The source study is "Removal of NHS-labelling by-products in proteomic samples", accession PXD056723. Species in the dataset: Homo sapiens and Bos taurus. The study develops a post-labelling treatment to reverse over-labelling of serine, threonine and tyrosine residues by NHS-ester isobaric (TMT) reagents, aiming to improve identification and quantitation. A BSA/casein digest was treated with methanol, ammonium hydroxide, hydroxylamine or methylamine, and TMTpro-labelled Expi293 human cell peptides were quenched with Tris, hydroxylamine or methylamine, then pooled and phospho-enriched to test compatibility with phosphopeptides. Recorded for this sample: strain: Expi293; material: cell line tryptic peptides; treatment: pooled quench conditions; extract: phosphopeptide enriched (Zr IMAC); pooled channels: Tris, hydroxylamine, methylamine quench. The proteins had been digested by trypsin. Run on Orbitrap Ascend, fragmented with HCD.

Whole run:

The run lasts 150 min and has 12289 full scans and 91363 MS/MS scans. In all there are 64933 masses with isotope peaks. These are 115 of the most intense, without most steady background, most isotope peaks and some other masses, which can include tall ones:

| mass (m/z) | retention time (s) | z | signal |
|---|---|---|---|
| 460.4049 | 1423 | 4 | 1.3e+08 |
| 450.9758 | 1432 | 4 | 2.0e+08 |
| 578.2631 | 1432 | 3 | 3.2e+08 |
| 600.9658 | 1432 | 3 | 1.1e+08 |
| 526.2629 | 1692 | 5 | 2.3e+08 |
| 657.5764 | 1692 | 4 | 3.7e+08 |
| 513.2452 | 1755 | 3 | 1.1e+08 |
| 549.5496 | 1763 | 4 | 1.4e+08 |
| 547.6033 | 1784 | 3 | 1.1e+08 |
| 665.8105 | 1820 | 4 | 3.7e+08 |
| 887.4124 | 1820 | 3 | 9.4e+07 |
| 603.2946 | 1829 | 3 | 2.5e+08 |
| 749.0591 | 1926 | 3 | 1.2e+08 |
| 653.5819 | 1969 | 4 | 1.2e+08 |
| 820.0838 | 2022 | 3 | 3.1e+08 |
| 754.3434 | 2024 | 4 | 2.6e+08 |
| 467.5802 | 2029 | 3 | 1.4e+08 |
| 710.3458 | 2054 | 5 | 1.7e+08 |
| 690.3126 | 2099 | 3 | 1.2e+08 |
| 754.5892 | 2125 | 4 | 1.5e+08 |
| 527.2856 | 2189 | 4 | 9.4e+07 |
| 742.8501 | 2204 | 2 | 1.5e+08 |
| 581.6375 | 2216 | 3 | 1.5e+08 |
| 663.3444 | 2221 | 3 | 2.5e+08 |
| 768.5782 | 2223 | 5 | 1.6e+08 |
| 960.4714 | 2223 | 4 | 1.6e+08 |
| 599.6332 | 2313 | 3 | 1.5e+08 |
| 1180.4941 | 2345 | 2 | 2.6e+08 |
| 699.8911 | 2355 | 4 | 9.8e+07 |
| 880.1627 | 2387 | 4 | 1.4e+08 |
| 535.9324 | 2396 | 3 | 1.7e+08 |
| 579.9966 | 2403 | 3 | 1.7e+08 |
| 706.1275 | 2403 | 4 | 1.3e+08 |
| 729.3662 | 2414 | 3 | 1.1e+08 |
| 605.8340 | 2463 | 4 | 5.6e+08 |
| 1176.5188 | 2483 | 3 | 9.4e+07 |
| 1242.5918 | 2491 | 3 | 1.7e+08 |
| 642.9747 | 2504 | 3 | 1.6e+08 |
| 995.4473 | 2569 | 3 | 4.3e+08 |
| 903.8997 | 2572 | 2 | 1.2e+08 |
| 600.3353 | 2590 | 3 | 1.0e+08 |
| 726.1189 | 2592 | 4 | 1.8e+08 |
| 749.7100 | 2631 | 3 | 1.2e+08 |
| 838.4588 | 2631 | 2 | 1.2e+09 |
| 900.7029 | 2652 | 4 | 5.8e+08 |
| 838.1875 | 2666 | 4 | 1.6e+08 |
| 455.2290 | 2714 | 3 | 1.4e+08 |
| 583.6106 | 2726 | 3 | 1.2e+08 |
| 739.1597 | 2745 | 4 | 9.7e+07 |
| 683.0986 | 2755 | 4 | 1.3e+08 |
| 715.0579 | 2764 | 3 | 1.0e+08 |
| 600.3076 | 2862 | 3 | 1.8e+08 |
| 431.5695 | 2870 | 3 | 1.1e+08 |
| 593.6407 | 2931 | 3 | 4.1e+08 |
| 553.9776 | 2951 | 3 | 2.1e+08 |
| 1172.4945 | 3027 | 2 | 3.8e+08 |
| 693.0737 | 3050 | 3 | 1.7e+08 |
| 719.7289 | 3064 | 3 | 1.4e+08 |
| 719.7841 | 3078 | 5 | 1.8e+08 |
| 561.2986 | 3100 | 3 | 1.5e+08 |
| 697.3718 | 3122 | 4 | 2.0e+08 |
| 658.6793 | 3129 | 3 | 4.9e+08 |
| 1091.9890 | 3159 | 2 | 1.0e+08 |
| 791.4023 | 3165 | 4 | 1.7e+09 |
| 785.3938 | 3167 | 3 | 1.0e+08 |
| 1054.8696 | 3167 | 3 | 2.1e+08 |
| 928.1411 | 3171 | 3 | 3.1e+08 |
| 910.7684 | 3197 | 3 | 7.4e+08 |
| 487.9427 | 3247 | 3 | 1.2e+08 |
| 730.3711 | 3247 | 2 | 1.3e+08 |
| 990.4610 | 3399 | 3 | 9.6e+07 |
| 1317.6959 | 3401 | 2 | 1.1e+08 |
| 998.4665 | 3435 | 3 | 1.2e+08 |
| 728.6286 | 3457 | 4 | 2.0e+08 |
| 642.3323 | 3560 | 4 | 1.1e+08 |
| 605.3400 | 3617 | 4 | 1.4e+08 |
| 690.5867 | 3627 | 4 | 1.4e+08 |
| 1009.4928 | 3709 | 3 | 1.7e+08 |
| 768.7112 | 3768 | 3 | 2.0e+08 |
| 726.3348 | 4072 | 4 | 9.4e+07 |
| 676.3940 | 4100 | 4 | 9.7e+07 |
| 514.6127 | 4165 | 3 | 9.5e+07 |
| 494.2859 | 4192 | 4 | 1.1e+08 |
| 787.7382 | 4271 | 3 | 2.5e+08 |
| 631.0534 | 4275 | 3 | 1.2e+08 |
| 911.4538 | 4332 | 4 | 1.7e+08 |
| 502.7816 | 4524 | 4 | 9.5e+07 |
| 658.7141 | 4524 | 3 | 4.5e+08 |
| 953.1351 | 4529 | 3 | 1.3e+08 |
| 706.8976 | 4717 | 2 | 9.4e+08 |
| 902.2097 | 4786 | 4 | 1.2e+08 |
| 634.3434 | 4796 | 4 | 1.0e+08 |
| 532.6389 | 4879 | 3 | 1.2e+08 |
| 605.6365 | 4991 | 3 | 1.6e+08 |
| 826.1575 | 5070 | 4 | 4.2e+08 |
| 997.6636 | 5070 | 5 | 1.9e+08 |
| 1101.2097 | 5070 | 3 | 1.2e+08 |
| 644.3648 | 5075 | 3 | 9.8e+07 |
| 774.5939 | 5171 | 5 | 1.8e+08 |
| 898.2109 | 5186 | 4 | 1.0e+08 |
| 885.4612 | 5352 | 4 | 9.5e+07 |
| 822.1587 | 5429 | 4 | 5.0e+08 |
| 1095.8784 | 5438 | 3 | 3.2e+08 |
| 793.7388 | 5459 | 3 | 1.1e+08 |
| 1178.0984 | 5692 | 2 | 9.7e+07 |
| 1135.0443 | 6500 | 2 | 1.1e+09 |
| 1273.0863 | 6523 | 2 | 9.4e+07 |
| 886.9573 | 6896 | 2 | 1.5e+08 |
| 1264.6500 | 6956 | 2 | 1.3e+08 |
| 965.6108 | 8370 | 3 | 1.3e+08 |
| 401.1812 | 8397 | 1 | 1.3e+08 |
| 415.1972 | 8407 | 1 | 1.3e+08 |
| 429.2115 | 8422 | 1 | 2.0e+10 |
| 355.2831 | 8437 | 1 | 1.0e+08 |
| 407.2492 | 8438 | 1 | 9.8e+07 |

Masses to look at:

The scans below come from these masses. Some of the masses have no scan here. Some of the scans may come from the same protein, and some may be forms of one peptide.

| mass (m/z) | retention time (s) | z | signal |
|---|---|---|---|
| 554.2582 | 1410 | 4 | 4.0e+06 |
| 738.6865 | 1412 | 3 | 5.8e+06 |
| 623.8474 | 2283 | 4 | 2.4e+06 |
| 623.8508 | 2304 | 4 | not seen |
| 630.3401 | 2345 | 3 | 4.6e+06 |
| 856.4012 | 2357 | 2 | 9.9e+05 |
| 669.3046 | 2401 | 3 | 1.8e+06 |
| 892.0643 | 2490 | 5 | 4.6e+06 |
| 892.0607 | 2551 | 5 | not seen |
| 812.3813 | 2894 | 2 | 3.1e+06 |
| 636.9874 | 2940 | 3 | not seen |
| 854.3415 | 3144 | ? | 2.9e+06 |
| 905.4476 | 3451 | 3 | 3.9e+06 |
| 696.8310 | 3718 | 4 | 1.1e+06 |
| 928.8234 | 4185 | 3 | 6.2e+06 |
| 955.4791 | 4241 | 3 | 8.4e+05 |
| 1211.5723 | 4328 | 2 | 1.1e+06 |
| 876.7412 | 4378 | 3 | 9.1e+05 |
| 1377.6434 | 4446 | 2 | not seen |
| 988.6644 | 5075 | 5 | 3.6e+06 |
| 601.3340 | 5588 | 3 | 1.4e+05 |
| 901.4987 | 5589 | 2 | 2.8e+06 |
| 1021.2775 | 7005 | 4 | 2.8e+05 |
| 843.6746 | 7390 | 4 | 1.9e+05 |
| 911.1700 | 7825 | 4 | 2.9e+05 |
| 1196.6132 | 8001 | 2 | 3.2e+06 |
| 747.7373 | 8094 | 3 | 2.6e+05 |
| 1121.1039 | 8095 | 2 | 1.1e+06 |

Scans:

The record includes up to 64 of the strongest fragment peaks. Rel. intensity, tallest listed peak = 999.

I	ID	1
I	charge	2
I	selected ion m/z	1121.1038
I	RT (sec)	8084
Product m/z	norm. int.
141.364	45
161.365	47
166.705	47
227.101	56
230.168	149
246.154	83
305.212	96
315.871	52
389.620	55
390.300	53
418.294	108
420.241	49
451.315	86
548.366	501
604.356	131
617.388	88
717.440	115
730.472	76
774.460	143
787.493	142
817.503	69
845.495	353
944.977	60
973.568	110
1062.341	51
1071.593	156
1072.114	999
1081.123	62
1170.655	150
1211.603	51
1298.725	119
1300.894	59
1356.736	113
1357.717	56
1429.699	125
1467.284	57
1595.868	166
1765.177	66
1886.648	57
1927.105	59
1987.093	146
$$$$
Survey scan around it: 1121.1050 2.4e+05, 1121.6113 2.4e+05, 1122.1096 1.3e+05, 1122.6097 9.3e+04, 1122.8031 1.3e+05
Candidate: [TMTpro]-IGELGAPEVWGLS[Phospho]PK[TMTpro], firm
Identified fragments: 227.101 is int(PE) | 305.212 is tag ion | 390.300 is a(1) | 418.294 is b(1) | 451.315 is y(1) | 548.366 is y(2) | 604.356 is b(3) | 617.388 is y(3)-H3PO4 | 717.440 is b(4) | 730.472 is y(4)-H3PO4 | 774.460 is b(5) | 787.493 is y(5)-H3PO4 | 817.503 is a(6) | 845.495 is b(6) | 973.568 is y(6)-H3PO4 | 1071.593 is b(8) | 1072.114 is precursor-H3PO4++ | 1170.655 is b(9) | 1298.725 is y(9)-H3PO4 | 1356.736 is b(10) | 1595.868 is b(13)-H3PO4

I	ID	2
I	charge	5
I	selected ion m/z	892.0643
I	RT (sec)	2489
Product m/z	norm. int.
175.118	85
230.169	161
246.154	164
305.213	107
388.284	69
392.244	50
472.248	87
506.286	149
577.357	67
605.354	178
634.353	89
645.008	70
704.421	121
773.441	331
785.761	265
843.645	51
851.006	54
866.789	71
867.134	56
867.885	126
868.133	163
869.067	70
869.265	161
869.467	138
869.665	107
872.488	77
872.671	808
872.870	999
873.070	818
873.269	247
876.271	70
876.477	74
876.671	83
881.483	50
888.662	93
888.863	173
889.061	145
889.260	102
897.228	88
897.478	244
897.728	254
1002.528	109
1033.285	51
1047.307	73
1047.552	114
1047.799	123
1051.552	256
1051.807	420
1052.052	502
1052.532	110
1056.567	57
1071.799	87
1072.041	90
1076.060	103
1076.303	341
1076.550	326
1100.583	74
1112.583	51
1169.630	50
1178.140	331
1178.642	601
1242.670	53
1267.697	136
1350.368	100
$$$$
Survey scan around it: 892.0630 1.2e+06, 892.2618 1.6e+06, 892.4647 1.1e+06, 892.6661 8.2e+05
Candidate: [TMTpro]-SNVVS[Phospho]PTK[TMTpro]NEDNGAPENSVEK[TMTpro]PHEK[TMTpro]PEAR, good
Identified fragments: 175.118 is y(1) | 246.154 is y(2) | 305.213 is tag ion | 392.244 is b(1) | 472.248 is y(4) | 506.286 is b(2) | 577.357 is a(3) | 605.354 is b(3) | 634.353 is y(8)++ | 704.421 is b(4) | 773.441 is b(5)-H3PO4 | 785.761 is y(15)+++ | 881.483 is b(11)-H3PO4++ | 888.662 is precursor-NH3^5 | 888.863 is precursor-NH3^5 M+1 | 889.061 is precursor-NH3^5 M+2 | 889.260 is precursor-NH3^5 M+3 | 1002.528 is b(14)-H3PO4++ | 1169.630 is y(15)-NH3++ | 1178.140 is y(15)++ | 1178.642 is y(15)++ M+1 | 1267.697 is y(8)

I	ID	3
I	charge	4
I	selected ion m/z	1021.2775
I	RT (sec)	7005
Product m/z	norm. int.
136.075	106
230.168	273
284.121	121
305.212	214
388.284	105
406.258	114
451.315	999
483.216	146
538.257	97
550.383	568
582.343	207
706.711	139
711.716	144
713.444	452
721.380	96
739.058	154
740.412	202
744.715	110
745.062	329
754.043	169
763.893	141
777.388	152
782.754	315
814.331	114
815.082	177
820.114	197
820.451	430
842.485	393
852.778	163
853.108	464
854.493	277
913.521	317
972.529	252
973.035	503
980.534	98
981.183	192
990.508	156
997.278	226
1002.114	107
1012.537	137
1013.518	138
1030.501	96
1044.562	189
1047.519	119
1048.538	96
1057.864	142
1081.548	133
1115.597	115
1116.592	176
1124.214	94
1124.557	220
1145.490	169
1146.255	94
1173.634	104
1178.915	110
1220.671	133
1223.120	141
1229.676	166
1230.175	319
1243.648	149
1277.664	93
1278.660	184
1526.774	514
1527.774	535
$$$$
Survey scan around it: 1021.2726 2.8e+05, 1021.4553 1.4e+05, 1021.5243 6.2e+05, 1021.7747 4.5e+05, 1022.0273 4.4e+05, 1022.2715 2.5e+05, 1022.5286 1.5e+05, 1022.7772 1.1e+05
Candidate: [TMTpro]-TLTS[Phospho]QDDK[TMTpro]PLNYGHALLPGEGAAMAEYVK[TMTpro], tentative or [TMTpro]-TLT[Phospho]SQDDK[TMTpro]PLNYGHALLPGEGAAMAEYVK[TMTpro], tentative
The peaks do not settle the modification site.
Identified fragments (top candidate): 136.075 is immonium Y | 284.121 is int(PGE) | 305.212 is tag ion | 406.258 is b(1) | 451.315 is y(1) | 483.216 is int(PGEGAA) | 550.383 is y(2) | 713.444 is y(3) | 740.412 is b(8)-H3PO4++ | 763.893 is y(12)++ | 777.388 is b(15)+++ | 815.082 is b(16)+++ | 842.485 is y(4) | 852.778 is b(17)+++ | 853.108 is b(17)+++ M+1 | 913.521 is y(5) | 1012.537 is b(13)-H3PO4++ | 1013.518 is b(23)+++ | 1044.562 is y(6) | 1047.519 is b(7)-H3PO4 | 1115.597 is y(7) | 1116.592 is b(15)-H3PO4++ | 1145.490 is b(7) | 1229.676 is b(17)-H3PO4++ | 1230.175 is b(17)-H3PO4++ M+1 | 1243.648 is y(9) | 1278.660 is b(17)++ | 1526.774 is y(12) | 1527.774 is y(12) M+1

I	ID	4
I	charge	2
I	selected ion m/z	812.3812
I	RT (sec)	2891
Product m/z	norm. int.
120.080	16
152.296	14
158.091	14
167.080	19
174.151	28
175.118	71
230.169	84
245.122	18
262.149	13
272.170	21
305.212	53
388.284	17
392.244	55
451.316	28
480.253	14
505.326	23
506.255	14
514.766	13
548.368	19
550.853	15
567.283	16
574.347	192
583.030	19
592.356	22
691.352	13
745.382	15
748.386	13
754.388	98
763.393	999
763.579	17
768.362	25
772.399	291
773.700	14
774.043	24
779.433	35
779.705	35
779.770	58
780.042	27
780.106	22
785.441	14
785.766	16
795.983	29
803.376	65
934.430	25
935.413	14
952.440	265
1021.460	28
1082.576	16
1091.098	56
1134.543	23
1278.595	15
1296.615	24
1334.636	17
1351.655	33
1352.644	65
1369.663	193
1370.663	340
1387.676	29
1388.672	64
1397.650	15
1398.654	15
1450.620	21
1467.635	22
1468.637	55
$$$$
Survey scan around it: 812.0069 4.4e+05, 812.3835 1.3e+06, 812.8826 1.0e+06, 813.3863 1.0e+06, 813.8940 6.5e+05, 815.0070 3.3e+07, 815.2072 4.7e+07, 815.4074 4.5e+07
Candidate: [TMTpro]-SLS[Phospho]PSSNSAFSR, firm
Identified fragments: 120.080 is immonium F | 158.091 is y(1)-NH3 | 175.118 is y(1) | 245.122 is y(2)-NH3 | 262.149 is y(2) | 305.212 is tag ion | 392.244 is b(1) | 480.253 is y(4) | 505.326 is b(2) | 567.283 is y(5) | 574.347 is b(3)-H3PO4 | 763.393 is precursor-H3PO4++ | 768.362 is y(7) | 803.376 is precursor-H2O++ | 934.430 is y(9)-H2O | 935.413 is y(9)-NH3 | 952.440 is y(9) | 1021.460 is y(10)-H3PO4 | 1134.543 is y(11)-H3PO4

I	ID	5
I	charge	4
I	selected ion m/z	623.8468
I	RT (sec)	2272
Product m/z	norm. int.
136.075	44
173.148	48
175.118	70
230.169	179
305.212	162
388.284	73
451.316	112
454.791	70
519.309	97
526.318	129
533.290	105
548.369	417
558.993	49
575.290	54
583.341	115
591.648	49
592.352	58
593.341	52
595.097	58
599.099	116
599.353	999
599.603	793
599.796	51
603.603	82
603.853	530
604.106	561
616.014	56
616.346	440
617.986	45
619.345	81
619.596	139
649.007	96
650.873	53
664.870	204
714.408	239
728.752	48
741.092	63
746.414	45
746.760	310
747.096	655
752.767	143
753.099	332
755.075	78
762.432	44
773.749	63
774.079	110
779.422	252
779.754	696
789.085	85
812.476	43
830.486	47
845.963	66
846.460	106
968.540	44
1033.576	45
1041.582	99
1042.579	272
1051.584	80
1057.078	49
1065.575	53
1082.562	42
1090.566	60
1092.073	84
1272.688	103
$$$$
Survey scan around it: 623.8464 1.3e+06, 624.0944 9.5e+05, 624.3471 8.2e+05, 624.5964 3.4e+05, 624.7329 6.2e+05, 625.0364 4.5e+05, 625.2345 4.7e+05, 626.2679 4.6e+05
Candidate: [TMTpro]-NGK[TMTpro]EQYVPPRS[Phospho]PK[TMTpro], firm
Identified fragments: 136.075 is immonium Y | 305.212 is tag ion | 451.316 is y(1) | 454.791 is b(3)++ | 519.309 is b(4)++ | 533.290 is y(6)++ | 548.369 is y(2) | 583.341 is b(5)++ | 593.341 is b(10)+++ | 599.353 is precursor-H3PO4++++ | 599.603 is precursor-H3PO4++++ M+1 | 619.345 is precursor-H2O++++ | 619.596 is precursor-NH3++++ | 649.007 is b(11)+++ | 664.870 is b(6)++ | 714.408 is b(7)++ | 1065.575 is y(6)

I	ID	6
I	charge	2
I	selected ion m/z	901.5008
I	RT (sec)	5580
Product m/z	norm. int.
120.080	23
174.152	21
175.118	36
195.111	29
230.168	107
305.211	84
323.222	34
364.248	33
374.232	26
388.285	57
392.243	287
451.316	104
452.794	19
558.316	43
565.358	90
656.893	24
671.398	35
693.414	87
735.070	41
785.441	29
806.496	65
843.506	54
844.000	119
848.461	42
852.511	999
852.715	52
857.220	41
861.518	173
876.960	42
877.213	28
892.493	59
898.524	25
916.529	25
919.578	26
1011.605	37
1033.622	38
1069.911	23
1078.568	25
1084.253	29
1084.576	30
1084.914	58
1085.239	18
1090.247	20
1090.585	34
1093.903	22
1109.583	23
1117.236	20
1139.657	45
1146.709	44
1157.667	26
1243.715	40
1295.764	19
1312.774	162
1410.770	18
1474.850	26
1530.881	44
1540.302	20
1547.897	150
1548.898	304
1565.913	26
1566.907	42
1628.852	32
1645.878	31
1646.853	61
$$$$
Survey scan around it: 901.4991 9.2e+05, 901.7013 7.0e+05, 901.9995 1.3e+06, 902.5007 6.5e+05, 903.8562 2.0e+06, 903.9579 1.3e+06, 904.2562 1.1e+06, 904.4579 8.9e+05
Candidate: [TMTpro]-SPS[Phospho]LNLLQNK[TMTpro], firm
Identified fragments: 305.211 is tag ion | 364.248 is a(1) | 392.243 is b(1) | 451.316 is y(1) | 558.316 is b(3)-H3PO4 | 565.358 is y(2) | 656.893 is y(9)-H3PO4++ | 671.398 is b(4)-H3PO4 | 693.414 is y(3) | 785.441 is b(5)-H3PO4 | 806.496 is y(4) | 852.511 is precursor-H3PO4++ | 892.493 is precursor-H2O++ | 898.524 is b(6)-H3PO4 | 919.578 is y(5) | 1011.605 is b(7)-H3PO4 | 1033.622 is y(6) | 1109.583 is b(7) | 1139.657 is b(8)-H3PO4 | 1146.709 is y(7) | 1312.774 is y(9)-H3PO4

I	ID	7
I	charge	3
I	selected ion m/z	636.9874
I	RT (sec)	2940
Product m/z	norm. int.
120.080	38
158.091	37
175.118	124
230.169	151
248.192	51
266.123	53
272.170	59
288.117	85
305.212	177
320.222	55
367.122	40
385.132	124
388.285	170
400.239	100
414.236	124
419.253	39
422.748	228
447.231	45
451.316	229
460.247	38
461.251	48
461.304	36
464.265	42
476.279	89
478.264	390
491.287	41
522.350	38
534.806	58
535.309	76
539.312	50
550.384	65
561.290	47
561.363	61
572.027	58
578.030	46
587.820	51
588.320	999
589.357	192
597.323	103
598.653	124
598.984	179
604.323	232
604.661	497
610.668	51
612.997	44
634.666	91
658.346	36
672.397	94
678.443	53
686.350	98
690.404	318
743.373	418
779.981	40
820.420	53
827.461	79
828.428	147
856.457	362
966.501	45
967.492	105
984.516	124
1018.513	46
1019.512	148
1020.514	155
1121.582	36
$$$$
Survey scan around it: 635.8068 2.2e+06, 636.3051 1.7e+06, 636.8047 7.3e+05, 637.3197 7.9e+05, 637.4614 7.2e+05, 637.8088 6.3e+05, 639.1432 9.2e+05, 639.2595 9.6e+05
Candidate: [TMTpro]-NGLTHQLGGLS[Phospho]QGSR, good or [TMTpro]-NGLTHQLGGLSQGS[Phospho]R, speculative
The peaks do not settle the modification site.
Identified fragments (top candidate): 158.091 is y(1)-NH3 | 175.118 is y(1) | 305.212 is tag ion | 414.236 is b(5)++ | 419.253 is b(1) | 447.231 is y(4) | 476.279 is b(2) | 478.264 is b(6)++ | 534.806 is b(7)++ | 535.309 is b(7)++ M+1 | 561.290 is y(11)-H3PO4++ | 561.363 is a(3) | 589.357 is b(3) | 604.323 is precursor-H3PO4+++ | 604.661 is precursor-H3PO4+++ M+1 | 672.397 is b(4)-H2O | 686.350 is y(7)-H3PO4 | 690.404 is b(4) | 743.373 is y(8)-H3PO4 | 827.461 is b(5) | 856.457 is y(9)-H3PO4 | 984.516 is y(10)-H3PO4 | 1121.582 is y(11)-H3PO4

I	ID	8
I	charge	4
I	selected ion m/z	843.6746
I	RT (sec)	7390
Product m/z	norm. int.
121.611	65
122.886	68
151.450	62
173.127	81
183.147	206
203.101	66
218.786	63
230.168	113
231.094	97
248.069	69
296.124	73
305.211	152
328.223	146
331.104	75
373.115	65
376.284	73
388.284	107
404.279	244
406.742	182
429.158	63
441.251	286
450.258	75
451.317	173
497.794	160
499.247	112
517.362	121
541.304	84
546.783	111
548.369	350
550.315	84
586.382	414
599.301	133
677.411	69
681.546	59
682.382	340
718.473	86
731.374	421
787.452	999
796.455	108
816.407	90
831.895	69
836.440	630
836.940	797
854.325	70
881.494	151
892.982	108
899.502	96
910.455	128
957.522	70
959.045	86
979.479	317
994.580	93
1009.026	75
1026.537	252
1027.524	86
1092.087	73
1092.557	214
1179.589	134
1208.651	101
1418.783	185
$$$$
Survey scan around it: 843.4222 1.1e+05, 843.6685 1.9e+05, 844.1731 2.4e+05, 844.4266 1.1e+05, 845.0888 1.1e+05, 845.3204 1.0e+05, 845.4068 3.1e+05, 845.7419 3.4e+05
Candidate: [TMTpro]-VLS[Phospho]PESLSC[Carbamidomethyl]TEIPIPLNERHS[Phospho]PK[TMTpro], firm
Identified fragments: 203.101 is int(TE-CO) | 231.094 is int(TE) | 248.069 is int(SC[Carbamidomethyl]) | 305.211 is tag ion | 376.284 is a(1) | 404.279 is b(1) | 451.317 is y(1) | 517.362 is b(2) | 548.369 is y(2) | 586.382 is b(3)-H3PO4 | 682.382 is y(9)-H3PO4++ | 731.374 is y(9)++ | 787.452 is y(11)-H3PO4++ | 836.440 is y(11)++ | 836.940 is y(11)++ M+1 | 892.982 is y(12)++ | 899.502 is b(6)-H3PO4 | 910.455 is b(5) | 959.045 is y(14)-H3PO4++ | 979.479 is b(6)-H2O | 1092.557 is b(7)-H2O | 1179.589 is b(8)-H2O

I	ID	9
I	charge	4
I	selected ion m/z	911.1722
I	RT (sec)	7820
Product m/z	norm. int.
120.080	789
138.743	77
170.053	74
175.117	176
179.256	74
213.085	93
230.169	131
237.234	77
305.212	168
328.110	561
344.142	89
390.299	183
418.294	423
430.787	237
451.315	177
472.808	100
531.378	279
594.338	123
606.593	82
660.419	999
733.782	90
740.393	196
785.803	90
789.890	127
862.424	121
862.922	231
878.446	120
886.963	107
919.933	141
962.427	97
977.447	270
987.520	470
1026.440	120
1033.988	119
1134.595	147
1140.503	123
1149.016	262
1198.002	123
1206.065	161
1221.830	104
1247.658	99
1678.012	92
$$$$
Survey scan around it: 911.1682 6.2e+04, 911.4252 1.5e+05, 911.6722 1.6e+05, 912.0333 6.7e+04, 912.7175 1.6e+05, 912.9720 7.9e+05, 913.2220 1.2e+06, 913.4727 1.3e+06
Candidate: [TMTpro]-ILEPDDFLDDLDDEDYEEDT[Phospho]PK[TMTpro]RR, firm
Identified fragments: 120.080 is immonium F | 175.117 is y(1) | 213.085 is int(PD) | 305.212 is tag ion | 328.110 is int(PDD) | 344.142 is int(LDD) | 390.299 is a(1) | 418.294 is b(1) | 430.787 is y(4)++ | 531.378 is b(2) | 594.338 is y(7)-H3PO4++ | 660.419 is b(3) | 740.393 is y(9)-H3PO4++ | 862.424 is y(11)-H3PO4++ | 862.922 is y(11)-H3PO4++ M+1 | 919.933 is y(12)-H3PO4++ | 977.447 is y(13)-H3PO4++ | 987.520 is b(6) | 1026.440 is y(13)++ | 1033.988 is y(14)-H3PO4++ | 1134.595 is b(7) | 1140.503 is y(15)++ | 1149.016 is y(16)-H3PO4++ | 1198.002 is y(16)++ | 1247.658 is b(8)

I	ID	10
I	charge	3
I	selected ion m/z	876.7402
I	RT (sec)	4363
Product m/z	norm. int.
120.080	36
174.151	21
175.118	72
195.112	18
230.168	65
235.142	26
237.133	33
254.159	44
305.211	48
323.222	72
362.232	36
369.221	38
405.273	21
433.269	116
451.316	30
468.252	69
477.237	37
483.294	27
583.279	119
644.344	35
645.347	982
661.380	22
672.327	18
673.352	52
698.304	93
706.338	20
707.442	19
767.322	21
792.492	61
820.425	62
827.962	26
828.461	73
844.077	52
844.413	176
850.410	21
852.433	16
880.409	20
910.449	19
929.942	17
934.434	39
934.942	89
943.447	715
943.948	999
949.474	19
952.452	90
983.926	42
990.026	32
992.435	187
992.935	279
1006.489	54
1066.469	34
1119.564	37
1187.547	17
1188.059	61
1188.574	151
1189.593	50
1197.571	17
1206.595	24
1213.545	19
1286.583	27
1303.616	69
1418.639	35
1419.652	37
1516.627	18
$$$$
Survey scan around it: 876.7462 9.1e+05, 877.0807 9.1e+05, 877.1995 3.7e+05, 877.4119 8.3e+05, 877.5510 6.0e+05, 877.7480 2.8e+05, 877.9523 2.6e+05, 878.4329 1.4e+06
Candidate: [TMTpro]-GAPDPRVDDDS[Phospho]LGEFPVTNSR, firm
Identified fragments: 120.080 is immonium F | 175.118 is y(1) | 254.159 is int(PR) | 305.211 is tag ion | 362.232 is b(1) | 405.273 is a(2) | 433.269 is b(2) | 468.252 is int(DPRV) | 477.237 is y(4) | 583.279 is int(PRVDD) | 645.347 is b(4) | 673.352 is y(6) | 698.304 is int(PRVDDD) | 706.338 is b(11)-H3PO4++ | 820.425 is y(7) | 844.077 is precursor-H3PO4+++ | 943.447 is y(17)-H3PO4++ | 943.948 is y(17)-H3PO4++ M+1 | 949.474 is y(8) | 983.926 is y(17)-NH3++ | 992.435 is y(17)++ | 992.935 is y(17)++ M+1 | 1006.489 is y(9) | 1119.564 is y(10) | 1188.574 is y(11)-H3PO4 | 1286.583 is y(11) | 1303.616 is y(12)-H3PO4 | 1418.639 is y(13)-H3PO4 | 1419.652 is y(13)-H3PO4 M+1 | 1516.627 is y(13)

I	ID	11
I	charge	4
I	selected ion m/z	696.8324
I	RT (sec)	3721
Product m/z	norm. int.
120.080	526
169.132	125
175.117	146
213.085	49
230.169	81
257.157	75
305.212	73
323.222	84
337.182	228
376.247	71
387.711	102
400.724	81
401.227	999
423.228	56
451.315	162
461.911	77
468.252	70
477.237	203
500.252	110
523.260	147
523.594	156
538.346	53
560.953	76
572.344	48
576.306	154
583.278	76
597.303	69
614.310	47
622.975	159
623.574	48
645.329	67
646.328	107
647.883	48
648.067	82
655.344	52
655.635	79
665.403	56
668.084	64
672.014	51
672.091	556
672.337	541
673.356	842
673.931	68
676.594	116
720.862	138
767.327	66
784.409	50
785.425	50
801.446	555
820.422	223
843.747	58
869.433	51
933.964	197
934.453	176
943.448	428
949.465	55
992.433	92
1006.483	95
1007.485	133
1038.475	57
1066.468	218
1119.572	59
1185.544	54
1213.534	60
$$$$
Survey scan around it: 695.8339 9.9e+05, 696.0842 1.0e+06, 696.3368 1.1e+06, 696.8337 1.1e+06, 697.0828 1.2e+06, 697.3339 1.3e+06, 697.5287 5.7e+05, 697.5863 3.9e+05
Relative to scan 10, this peptide measures about 156.10 Da heavier. Shared peaks include scan 10's y(1), y(4), y(6), y(7), y(8), y(9), y(10) and y(17)++. Moved by the same mass: scan 10's b(4) to 801.446 (b(5) here).
Candidate: [TMTpro]-RGAPDPRVDDDS[Phospho]LGEFPVTNSR, firm
Identified fragments: 120.080 is immonium F | 175.117 is y(1) | 213.085 is int(PD) | 305.212 is tag ion | 337.182 is y(6)++ | 401.227 is b(5)++ | 461.911 is b(10)+++ | 468.252 is int(DPRV) | 477.237 is y(4) | 500.252 is b(11)+++ | 572.344 is b(3)-NH3 | 576.306 is y(5) | 583.278 is int(PRVDD) | 655.344 is y(6)-H2O | 655.635 is b(15)+++ | 672.337 is precursor-H3PO4++++ | 673.356 is y(6) | 801.446 is b(5) | 820.422 is y(7) | 869.433 is b(14)-H3PO4++ | 933.964 is b(15)-H3PO4++ | 943.448 is y(17)-H3PO4++ | 949.465 is y(8) | 992.433 is y(17)++ | 1006.483 is y(9) | 1007.485 is b(16)-H3PO4++ | 1119.572 is y(10)

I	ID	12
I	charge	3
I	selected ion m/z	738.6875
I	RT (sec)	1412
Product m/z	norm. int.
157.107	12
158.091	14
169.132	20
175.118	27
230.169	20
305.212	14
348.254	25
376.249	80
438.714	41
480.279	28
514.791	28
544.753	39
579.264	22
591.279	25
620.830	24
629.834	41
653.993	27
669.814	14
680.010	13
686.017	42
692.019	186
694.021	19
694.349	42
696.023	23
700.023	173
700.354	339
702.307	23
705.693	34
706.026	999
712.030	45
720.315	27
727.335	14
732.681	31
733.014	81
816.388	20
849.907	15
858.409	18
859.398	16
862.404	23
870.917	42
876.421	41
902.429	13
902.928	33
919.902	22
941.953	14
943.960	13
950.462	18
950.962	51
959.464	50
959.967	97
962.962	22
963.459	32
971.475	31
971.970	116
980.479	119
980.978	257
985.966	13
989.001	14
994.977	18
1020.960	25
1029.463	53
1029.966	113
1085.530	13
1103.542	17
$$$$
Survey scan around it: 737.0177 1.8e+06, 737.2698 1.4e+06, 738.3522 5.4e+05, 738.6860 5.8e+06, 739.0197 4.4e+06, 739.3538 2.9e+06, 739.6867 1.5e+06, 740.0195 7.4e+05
Candidate: [TMTpro]-APVSGSRS[Phospho]PDREASGSGGR, good
Identified fragments: 157.107 is y(1)-H2O | 158.091 is y(1)-NH3 | 175.118 is y(1) | 305.212 is tag ion | 348.254 is a(1) | 376.249 is b(1) | 438.714 is y(9)++ | 480.279 is b(7)++ | 514.791 is b(8)-H3PO4++ | 544.753 is y(11)++ | 579.264 is y(12)-H3PO4++ | 591.279 is y(7) | 620.830 is b(10)-H3PO4++ | 669.814 is b(10)++ | 702.307 is y(8)-H2O | 706.026 is precursor-H3PO4+++ | 720.315 is y(8) | 732.681 is precursor-H2O+++ | 733.014 is precursor-NH3+++ | 858.409 is y(9)-H2O | 859.398 is y(9)-NH3 | 870.917 is y(18)-H3PO4++ | 876.421 is y(9) | 919.902 is y(18)++ | 971.475 is b(18)-H3PO4++

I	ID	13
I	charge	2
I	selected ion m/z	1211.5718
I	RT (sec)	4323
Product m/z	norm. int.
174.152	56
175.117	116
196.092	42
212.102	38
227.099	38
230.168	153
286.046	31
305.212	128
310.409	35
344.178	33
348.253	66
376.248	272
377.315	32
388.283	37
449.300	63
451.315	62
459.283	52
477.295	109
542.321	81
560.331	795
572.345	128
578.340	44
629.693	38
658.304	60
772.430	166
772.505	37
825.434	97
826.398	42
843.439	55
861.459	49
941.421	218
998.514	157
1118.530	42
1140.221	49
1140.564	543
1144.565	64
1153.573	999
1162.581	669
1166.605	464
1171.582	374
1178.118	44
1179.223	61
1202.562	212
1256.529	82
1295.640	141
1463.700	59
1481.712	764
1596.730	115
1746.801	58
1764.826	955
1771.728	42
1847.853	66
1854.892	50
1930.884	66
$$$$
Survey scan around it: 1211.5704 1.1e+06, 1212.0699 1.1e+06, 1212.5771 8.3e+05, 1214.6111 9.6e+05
Candidate: [TMTpro]-ATT[Phospho]PADGEEPAPEAEALAAAR, firm
Identified fragments: 175.117 is y(1) | 227.099 is int(EP) | 305.212 is tag ion | 348.253 is a(1) | 376.248 is b(1) | 449.300 is a(2) | 459.283 is b(2)-H2O | 477.295 is b(2) | 560.331 is b(3)-H3PO4 | 572.345 is y(6) | 658.304 is b(3) | 772.430 is y(8) | 826.398 is b(5) | 843.439 is b(6)-H3PO4 | 941.421 is b(6) | 998.514 is y(10) | 1162.581 is precursor-H3PO4++ | 1166.605 is y(12) | 1202.562 is precursor-H2O++ | 1256.529 is b(9) | 1295.640 is y(13) | 1463.700 is y(15)-H2O | 1481.712 is y(15) | 1596.730 is y(16) | 1746.801 is y(18)-H2O | 1764.826 is y(18) | 1847.853 is y(19)-H3PO4

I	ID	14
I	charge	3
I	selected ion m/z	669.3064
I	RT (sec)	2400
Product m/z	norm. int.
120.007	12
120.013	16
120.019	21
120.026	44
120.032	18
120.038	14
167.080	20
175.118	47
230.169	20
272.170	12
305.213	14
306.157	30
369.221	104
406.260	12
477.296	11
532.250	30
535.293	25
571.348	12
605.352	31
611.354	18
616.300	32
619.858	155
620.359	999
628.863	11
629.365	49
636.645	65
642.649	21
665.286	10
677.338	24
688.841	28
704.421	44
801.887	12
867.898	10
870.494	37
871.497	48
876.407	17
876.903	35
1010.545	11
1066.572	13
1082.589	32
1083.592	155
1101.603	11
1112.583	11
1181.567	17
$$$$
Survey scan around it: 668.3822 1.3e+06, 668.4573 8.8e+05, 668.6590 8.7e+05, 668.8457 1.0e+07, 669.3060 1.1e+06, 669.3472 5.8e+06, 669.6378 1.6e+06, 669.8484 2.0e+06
Candidate: [TMTpro]-QEDVGFRGNS[Phospho]PEMR, good
Identified fragments: 175.118 is y(1) | 305.213 is tag ion | 306.157 is y(2) | 532.250 is y(4) | 616.300 is y(11)-H3PO4++ | 636.645 is precursor-H3PO4+++ | 665.286 is y(11)++ | 677.338 is b(3) | 688.841 is b(10)-H3PO4++ | 801.887 is b(12)-H3PO4++

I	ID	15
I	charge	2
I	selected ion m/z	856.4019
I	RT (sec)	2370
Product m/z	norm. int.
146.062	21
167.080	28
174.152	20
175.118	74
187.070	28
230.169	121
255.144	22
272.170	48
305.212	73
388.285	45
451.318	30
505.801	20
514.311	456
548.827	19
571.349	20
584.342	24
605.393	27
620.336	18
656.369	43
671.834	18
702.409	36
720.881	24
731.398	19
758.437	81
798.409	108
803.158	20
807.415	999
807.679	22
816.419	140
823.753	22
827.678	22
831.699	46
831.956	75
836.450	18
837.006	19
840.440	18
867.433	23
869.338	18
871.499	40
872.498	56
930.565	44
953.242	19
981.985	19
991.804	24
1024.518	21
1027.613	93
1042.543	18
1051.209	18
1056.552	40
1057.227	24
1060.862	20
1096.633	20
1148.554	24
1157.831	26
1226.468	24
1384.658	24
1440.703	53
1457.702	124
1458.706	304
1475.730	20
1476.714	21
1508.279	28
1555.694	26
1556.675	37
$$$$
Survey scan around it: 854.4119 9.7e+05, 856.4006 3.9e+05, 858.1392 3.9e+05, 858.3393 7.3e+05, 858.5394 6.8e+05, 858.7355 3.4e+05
Candidate: [Acetyl]-MEGSAS[Phospho]PPEK[TMTpro]PR, good
Identified fragments: 146.062 is a(1) | 175.118 is y(1) | 187.070 is int(EG) | 255.144 is y(2)-NH3 | 272.170 is y(2) | 305.212 is tag ion | 505.801 is y(6)-NH3++ | 514.311 is y(6)++ | 548.827 is y(7)-H3PO4++ | 584.342 is y(8)-H3PO4++ | 656.369 is y(10)-H3PO4++ | 671.834 is b(10)-H3PO4++ | 720.881 is y(11)-H3PO4++ | 807.415 is precursor-H3PO4++ | 930.565 is y(5) | 1027.613 is y(6) | 1096.633 is y(7)-H3PO4

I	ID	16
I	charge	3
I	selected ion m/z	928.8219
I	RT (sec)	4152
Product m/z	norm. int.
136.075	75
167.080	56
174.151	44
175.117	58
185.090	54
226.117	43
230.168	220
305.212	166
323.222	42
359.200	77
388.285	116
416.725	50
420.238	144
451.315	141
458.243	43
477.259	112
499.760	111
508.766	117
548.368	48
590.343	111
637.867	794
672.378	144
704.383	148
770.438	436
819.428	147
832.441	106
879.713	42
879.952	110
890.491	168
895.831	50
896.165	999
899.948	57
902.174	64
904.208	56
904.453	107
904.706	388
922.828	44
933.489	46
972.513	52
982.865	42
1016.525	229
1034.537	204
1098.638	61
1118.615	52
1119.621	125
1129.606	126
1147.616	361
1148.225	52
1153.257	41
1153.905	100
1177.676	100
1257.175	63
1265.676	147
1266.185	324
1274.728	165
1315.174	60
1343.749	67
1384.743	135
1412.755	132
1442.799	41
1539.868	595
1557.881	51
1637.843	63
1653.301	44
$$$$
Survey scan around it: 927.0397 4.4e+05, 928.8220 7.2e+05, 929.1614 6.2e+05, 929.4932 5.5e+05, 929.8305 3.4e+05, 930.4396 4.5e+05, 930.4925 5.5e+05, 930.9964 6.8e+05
Candidate: [TMTpro]-DGLNQTTIPVS[Phospho]PPSTTK[TMTpro]PSR, firm
Identified fragments: 167.080 is int(PS-H2O) | 175.117 is y(1) | 185.090 is int(PS) | 305.212 is tag ion | 359.200 is y(3) | 420.238 is b(1) | 477.259 is b(2) | 590.343 is b(3) | 637.867 is y(9)++ | 672.378 is y(10)-H3PO4++ | 704.383 is b(4) | 770.438 is y(12)-H3PO4++ | 819.428 is y(12)++ | 832.441 is b(5) | 896.165 is precursor-H3PO4+++ | 922.828 is precursor-H2O+++ | 933.489 is b(6) | 1016.525 is b(7)-H2O | 1034.537 is b(7) | 1119.621 is a(8) | 1129.606 is b(8)-H2O | 1147.616 is b(8) | 1177.676 is y(8) | 1274.728 is y(9) | 1343.749 is b(10) | 1412.755 is b(11)-H3PO4 | 1539.868 is y(12)-H3PO4 | 1637.843 is y(12)

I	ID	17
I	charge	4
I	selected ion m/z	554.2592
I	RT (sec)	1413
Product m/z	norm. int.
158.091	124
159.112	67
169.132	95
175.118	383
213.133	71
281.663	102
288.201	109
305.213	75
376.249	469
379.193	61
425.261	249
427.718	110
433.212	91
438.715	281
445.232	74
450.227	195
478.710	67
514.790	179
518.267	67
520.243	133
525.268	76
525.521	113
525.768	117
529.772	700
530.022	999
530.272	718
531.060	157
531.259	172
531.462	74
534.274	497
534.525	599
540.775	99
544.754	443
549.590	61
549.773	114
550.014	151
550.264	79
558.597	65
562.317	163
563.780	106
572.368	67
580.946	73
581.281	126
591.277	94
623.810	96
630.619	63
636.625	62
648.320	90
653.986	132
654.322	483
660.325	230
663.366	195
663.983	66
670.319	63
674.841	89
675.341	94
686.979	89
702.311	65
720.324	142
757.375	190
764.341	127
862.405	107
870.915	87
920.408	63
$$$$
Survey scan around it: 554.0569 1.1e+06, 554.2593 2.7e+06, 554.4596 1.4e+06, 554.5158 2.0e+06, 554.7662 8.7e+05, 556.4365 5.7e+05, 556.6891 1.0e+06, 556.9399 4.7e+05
The same neutral mass as scan 12, in a different charge state and at about the same time. The peaks in common include scan 12's b(1), y(1), y(7), y(8), y(9)++ and y(11)++.
Candidate: [TMTpro]-APVSGSRS[Phospho]PDREASGSGGR, tentative or [TMTpro]-APVS[Phospho]GSRSPDREASGSGGR, speculative or [TMTpro]-APVSGS[Phospho]RSPDREASGSGGR, speculative
The peaks do not settle the modification site.
Identified fragments (top candidate): 158.091 is y(1)-NH3 | 175.118 is y(1) | 305.213 is tag ion | 376.249 is b(1) | 433.212 is y(5) | 438.715 is y(9)++ | 514.790 is b(8)-H3PO4++ | 520.243 is y(6) | 529.772 is precursor-H3PO4++++ | 530.022 is precursor-H3PO4++++ M+1 | 530.272 is precursor-H3PO4++++ M+2 | 544.754 is y(11)++ | 550.014 is precursor-NH3++++ | 550.264 is precursor-NH3++++ M+1 | 563.780 is b(8)++ | 572.368 is b(3) | 591.277 is y(7) | 702.311 is y(8)-H2O | 720.324 is y(8) | 870.915 is y(18)-H3PO4++

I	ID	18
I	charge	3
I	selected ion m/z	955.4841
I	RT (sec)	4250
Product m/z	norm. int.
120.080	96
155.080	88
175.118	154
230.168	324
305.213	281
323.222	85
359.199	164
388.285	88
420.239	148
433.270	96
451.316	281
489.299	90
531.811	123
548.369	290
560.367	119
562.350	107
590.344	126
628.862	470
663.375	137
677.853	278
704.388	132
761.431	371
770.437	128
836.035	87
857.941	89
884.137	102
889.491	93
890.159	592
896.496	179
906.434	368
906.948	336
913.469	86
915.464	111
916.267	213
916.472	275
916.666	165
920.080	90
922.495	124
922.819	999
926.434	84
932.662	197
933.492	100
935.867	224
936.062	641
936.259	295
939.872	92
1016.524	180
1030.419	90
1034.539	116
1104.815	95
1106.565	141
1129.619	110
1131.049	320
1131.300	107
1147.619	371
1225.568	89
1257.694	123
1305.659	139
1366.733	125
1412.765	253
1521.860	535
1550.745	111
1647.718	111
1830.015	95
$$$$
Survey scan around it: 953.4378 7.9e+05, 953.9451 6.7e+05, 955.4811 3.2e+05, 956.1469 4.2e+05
Candidate: [TMTpro]-DGLNQTTIPVS[Phospho]PPS[Phospho]TTK[TMTpro]PSR, tentative or [TMTpro]-DGLNQTTIPVS[Phospho]PPST[Phospho]TK[TMTpro]PSR, speculative or [TMTpro]-DGLNQTTIPVS[Phospho]PPSTT[Phospho]K[TMTpro]PSR, speculative
The peaks do not settle the modification site.
Identified fragments (top candidate): 175.118 is y(1) | 305.213 is tag ion | 359.199 is y(3) | 420.239 is b(1) | 531.811 is y(7)-H3PO4++ | 562.350 is a(3) | 590.344 is b(3) | 628.862 is y(9)-H3PO4++ | 677.853 is y(9)++ | 704.388 is b(4) | 906.948 is y(13)-H2O++ | 916.472 is b(6)-NH3 | 922.819 is precursor-H3PO4+++ | 933.492 is b(6) | 1016.524 is b(7)-H2O | 1034.539 is b(7) | 1129.619 is b(8)-H2O | 1147.619 is b(8) | 1412.765 is b(11)-H3PO4

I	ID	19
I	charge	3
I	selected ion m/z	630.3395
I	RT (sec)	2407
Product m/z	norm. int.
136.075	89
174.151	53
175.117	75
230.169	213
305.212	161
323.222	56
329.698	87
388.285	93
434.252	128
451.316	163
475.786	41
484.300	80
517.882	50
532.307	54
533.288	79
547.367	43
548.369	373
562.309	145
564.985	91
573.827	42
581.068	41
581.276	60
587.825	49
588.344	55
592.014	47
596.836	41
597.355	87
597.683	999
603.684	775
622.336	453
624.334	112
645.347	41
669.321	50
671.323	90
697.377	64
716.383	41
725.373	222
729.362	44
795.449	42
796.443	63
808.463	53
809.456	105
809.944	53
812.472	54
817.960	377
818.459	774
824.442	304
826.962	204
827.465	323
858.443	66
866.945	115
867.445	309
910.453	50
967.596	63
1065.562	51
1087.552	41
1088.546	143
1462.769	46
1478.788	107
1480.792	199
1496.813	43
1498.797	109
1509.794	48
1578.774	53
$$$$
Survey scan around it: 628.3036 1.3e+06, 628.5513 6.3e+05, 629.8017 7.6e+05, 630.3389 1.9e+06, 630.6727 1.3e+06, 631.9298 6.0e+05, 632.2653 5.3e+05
Against scan 5, the neutral mass is about 603.36 Da lighter. Shared peaks include that scan's y(1), y(2), y(6) and y(6)++.
Candidate: [TMTpro]-EQYVPPRS[Phospho]PK[TMTpro], firm
Identified fragments: 136.075 is immonium Y | 305.212 is tag ion | 434.252 is b(1) | 451.316 is y(1) | 484.300 is y(6)-H3PO4++ | 533.288 is y(6)++ | 548.369 is y(2) | 562.309 is b(2) | 587.825 is b(7)++ | 597.683 is precursor-H3PO4+++ | 622.336 is b(8)-H3PO4++ | 624.334 is precursor-H2O+++ | 671.323 is b(8)++ | 697.377 is a(3) | 725.373 is b(3) | 796.443 is a(4) | 824.442 is b(4) | 967.596 is y(6)-H3PO4 | 1065.562 is y(6)

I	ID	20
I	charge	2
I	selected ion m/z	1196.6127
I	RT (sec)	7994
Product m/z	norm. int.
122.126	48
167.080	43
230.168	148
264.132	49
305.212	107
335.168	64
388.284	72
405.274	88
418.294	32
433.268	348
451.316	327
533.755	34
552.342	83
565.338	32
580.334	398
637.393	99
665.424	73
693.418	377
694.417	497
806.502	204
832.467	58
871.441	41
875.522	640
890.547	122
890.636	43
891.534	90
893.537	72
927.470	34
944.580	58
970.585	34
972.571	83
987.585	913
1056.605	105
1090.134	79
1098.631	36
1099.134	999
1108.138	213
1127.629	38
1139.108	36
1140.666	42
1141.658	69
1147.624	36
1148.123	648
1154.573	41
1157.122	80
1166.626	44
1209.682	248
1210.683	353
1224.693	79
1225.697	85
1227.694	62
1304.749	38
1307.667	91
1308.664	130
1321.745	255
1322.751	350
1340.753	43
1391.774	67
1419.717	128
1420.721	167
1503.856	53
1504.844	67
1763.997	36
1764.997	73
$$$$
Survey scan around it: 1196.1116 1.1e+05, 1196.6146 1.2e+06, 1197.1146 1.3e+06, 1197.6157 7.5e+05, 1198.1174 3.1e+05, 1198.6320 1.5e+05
Candidate: [TMTpro]-QFLIS[Phospho]PPAS[Phospho]PPVGWK[TMTpro], firm
Identified fragments: 305.212 is tag ion | 405.274 is a(1) | 433.268 is b(1) | 451.316 is y(1) | 552.342 is a(2) | 580.334 is b(2) | 637.393 is y(2) | 665.424 is a(3) | 693.418 is b(3) | 694.417 is y(3) | 806.502 is b(4) | 875.522 is b(5)-H3PO4 | 972.571 is b(6)-H3PO4 | 987.585 is y(6) | 1056.605 is y(7)-H3PO4 | 1140.666 is b(8)-H3PO4 | 1147.624 is precursor-H3PO4++ | 1154.573 is y(7) | 1224.693 is y(9)-H3PO4 | 1225.697 is y(9)-H3PO4 M+1 | 1307.667 is b(9)-H3PO4 | 1308.664 is b(9)-H3PO4 M+1 | 1321.745 is y(10)-H3PO4 | 1322.751 is y(10)-H3PO4 M+1 | 1419.717 is y(10) | 1420.721 is y(10) M+1

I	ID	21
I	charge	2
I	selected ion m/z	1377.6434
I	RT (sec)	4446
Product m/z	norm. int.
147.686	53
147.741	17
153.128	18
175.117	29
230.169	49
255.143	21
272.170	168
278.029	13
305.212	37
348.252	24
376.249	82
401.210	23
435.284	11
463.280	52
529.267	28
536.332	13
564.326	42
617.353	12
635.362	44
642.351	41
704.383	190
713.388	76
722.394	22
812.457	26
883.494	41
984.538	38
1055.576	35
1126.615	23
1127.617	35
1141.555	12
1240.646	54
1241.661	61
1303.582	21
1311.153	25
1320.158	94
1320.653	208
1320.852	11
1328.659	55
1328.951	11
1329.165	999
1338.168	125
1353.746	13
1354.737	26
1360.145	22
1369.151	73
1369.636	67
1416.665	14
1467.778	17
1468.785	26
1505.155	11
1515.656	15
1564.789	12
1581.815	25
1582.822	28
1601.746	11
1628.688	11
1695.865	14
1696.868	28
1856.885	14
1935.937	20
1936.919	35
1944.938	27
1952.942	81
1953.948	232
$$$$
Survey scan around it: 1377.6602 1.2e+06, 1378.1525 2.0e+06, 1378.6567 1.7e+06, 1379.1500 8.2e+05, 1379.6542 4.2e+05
Candidate: [TMTpro]-ASTAS[Phospho]PC[Carbamidomethyl]NNNINAATAVALQEPR, firm
Identified fragments: 175.117 is y(1) | 255.143 is y(2)-NH3 | 272.170 is y(2) | 305.212 is tag ion | 348.252 is a(1) | 376.249 is b(1) | 401.210 is y(3) | 435.284 is a(2) | 463.280 is b(2) | 529.267 is y(4) | 536.332 is a(3) | 564.326 is b(3) | 617.353 is b(4)-H2O | 635.362 is b(4) | 642.351 is y(5) | 704.383 is b(5)-H3PO4 | 713.388 is y(6) | 812.457 is y(7) | 883.494 is y(8) | 984.538 is y(9) | 1055.576 is y(10) | 1126.615 is y(11) | 1240.646 is y(12) | 1303.582 is b(10)-H3PO4 | 1328.659 is precursor-H3PO4++ | 1353.746 is y(13) | 1369.151 is precursor-NH3++ | 1416.665 is b(11)-H3PO4 | 1467.778 is y(14) | 1468.785 is y(14) M+1 | 1564.789 is y(15)-NH3 | 1581.815 is y(15) | 1582.822 is y(15) M+1 | 1601.746 is b(13)-H3PO4 | 1628.688 is b(12) | 1695.865 is y(16) | 1696.868 is y(16) M+1 | 1952.942 is y(18)

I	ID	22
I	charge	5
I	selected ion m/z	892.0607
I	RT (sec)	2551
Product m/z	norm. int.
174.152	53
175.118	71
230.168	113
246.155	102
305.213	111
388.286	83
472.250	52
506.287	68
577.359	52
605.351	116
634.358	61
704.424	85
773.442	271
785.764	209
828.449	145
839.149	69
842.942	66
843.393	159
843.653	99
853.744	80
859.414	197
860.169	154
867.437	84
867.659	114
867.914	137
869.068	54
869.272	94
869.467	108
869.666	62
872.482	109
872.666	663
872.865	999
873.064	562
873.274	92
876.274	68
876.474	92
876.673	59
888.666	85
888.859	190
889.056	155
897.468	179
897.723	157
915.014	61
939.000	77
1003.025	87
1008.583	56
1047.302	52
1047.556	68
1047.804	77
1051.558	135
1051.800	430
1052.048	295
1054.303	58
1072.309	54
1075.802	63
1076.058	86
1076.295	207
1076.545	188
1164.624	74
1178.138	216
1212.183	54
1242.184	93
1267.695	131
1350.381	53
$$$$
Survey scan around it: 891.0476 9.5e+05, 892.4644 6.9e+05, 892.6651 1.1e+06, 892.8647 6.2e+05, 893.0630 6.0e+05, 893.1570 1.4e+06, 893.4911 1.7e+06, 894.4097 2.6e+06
Same precursor as scan 2. Shared peaks include scan 2's b(4), y(1), y(2), y(4), y(8), y(8)++, y(15)++ and y(15)+++.
Candidate: [TMTpro]-SNVVS[Phospho]PTK[TMTpro]NEDNGAPENSVEK[TMTpro]PHEK[TMTpro]PEAR, good
Identified fragments: 175.118 is y(1) | 246.155 is y(2) | 305.213 is tag ion | 472.250 is y(4) | 506.287 is b(2) | 577.359 is a(3) | 605.351 is b(3) | 634.358 is y(8)++ | 704.424 is b(4) | 773.442 is b(5)-H3PO4 | 785.764 is y(15)+++ | 828.449 is y(17)+++ | 872.482 is precursor-H3PO4^5 | 888.666 is precursor-NH3^5 | 888.859 is precursor-NH3^5 M+1 | 889.056 is precursor-NH3^5 M+2 | 915.014 is y(10)++ | 1178.138 is y(15)++ | 1242.184 is y(17)++ | 1267.695 is y(8)

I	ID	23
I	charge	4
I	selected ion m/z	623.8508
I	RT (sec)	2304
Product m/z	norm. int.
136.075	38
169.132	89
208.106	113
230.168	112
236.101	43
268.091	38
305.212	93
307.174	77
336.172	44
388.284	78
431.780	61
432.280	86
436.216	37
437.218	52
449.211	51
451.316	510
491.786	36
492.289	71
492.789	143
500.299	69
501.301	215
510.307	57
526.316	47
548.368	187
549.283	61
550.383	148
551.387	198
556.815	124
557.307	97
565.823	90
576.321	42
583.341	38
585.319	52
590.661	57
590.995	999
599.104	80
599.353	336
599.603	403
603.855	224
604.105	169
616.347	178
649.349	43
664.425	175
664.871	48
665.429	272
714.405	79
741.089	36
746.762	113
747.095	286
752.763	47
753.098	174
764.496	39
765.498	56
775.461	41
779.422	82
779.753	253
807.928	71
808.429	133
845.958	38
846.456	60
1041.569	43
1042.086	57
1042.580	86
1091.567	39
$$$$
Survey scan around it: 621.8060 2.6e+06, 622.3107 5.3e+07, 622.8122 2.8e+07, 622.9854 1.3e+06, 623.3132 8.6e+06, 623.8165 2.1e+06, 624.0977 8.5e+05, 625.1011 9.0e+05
Same precursor as scan 5. The peaks in common include that scan's b(5)++, b(6)++, b(7)++, y(1) and y(2).
Candidate: [TMTpro]-NGK[TMTpro]EQYVPPRS[Phospho]PK[TMTpro], good
Identified fragments: 136.075 is immonium Y | 305.212 is tag ion | 451.316 is y(1) | 510.307 is b(4)-H2O++ | 548.368 is y(2) | 583.341 is b(5)++ | 599.353 is precursor-H3PO4++++ | 599.603 is precursor-H3PO4++++ M+1 | 664.871 is b(6)++ | 714.405 is b(7)++

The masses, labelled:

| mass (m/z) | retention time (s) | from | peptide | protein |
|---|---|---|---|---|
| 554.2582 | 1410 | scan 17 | [TMTpro]-APVSGSRS[Phospho]PDREASGSGGR (site uncertain) | NKAP |
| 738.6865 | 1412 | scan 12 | [TMTpro]-APVSGSRS[Phospho]PDREASGSGGR | NKAP |
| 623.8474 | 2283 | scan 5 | [TMTpro]-NGK[TMTpro]EQYVPPRS[Phospho]PK[TMTpro] | LARP4 |
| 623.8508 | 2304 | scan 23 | [TMTpro]-NGK[TMTpro]EQYVPPRS[Phospho]PK[TMTpro] | LARP4 |
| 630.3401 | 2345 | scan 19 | [TMTpro]-EQYVPPRS[Phospho]PK[TMTpro] | LARP4 |
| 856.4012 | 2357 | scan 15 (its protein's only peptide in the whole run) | [Acetyl]-MEGSAS[Phospho]PPEK[TMTpro]PR | SLC46A1 (rests on one peptide) |
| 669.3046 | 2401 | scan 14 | [TMTpro]-QEDVGFRGNS[Phospho]PEMR | JCAD |
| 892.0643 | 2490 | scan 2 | [TMTpro]-SNVVS[Phospho]PTK[TMTpro]NEDNGAPENSVEK[TMTpro]PHEK[TMTpro]PEAR | LARP4 |
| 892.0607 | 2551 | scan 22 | [TMTpro]-SNVVS[Phospho]PTK[TMTpro]NEDNGAPENSVEK[TMTpro]PHEK[TMTpro]PEAR | LARP4 |
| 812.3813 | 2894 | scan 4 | [TMTpro]-SLS[Phospho]PSSNSAFSR | JCAD |
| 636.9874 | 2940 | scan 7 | [TMTpro]-NGLTHQLGGLS[Phospho]QGSR (site uncertain) | NKAP |
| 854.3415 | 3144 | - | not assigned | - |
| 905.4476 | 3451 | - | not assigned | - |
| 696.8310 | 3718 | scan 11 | [TMTpro]-RGAPDPRVDDDS[Phospho]LGEFPVTNSR | DPF2 |
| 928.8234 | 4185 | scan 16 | [TMTpro]-DGLNQTTIPVS[Phospho]PPSTTK[TMTpro]PSR | LARP4 |
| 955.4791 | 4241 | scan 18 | [TMTpro]-DGLNQTTIPVS[Phospho]PPS[Phospho]TTK[TMTpro]PSR (site uncertain) | LARP4 |
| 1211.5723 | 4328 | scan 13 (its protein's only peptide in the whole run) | [TMTpro]-ATT[Phospho]PADGEEPAPEAEALAAAR | TP53RK (rests on one peptide) |
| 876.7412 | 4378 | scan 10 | [TMTpro]-GAPDPRVDDDS[Phospho]LGEFPVTNSR | DPF2 |
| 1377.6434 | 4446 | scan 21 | [TMTpro]-ASTAS[Phospho]PC[Carbamidomethyl]NNNINAATAVALQEPR | LARP4 |
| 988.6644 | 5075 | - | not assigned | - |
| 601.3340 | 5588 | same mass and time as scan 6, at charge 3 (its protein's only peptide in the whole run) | [TMTpro]-SPS[Phospho]LNLLQNK[TMTpro] | RIPK2 (rests on one peptide) |
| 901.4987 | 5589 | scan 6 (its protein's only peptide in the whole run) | [TMTpro]-SPS[Phospho]LNLLQNK[TMTpro] | RIPK2 (rests on one peptide) |
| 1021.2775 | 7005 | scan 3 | [TMTpro]-TLTS[Phospho]QDDK[TMTpro]PLNYGHALLPGEGAAMAEYVK[TMTpro] (site uncertain) | NKAP |
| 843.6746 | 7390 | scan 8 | [TMTpro]-VLS[Phospho]PESLSC[Carbamidomethyl]TEIPIPLNERHS[Phospho]PK[TMTpro] | JCAD |
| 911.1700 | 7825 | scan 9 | [TMTpro]-ILEPDDFLDDLDDEDYEEDT[Phospho]PK[TMTpro]RR | DPF2 |
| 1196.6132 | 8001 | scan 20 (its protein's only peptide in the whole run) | [TMTpro]-QFLIS[Phospho]PPAS[Phospho]PPVGWK[TMTpro] | RCAN1 (or a close relative) (rests on one peptide) |
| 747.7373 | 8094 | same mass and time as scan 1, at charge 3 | [TMTpro]-IGELGAPEVWGLS[Phospho]PK[TMTpro] | NKAP |
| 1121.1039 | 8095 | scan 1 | [TMTpro]-IGELGAPEVWGLS[Phospho]PK[TMTpro] | NKAP |

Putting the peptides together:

- Scans 1, 3, 7, 12 and 17: 4 peptides of NF-kappa-B-activating protein (NKAP, Q8N5F7). These scans cover residues 2-20, 54-68, 137-151 and 298-326 of its 415 residues.
- Scans 2, 5, 16, 18, 19, 21, 22 and 23: 5 peptides of La-related protein 4 (LARP4, Q71RC2). These scans cover residues 573-615, 643-671 and 712-724 of its 724 residues.
- Scans 4, 8 and 14: 3 peptides of Junctional cadherin 5-associated protein (JCAD, Q9P266). These scans cover residues 235-257, 755-766 and 876-889 of its 1359 residues.
- Scans 9, 10 and 11: 3 peptides of Zinc finger protein ubi-d4 (DPF2, Q92785). These scans cover residues 131-152 and 157-180 of its 391 residues.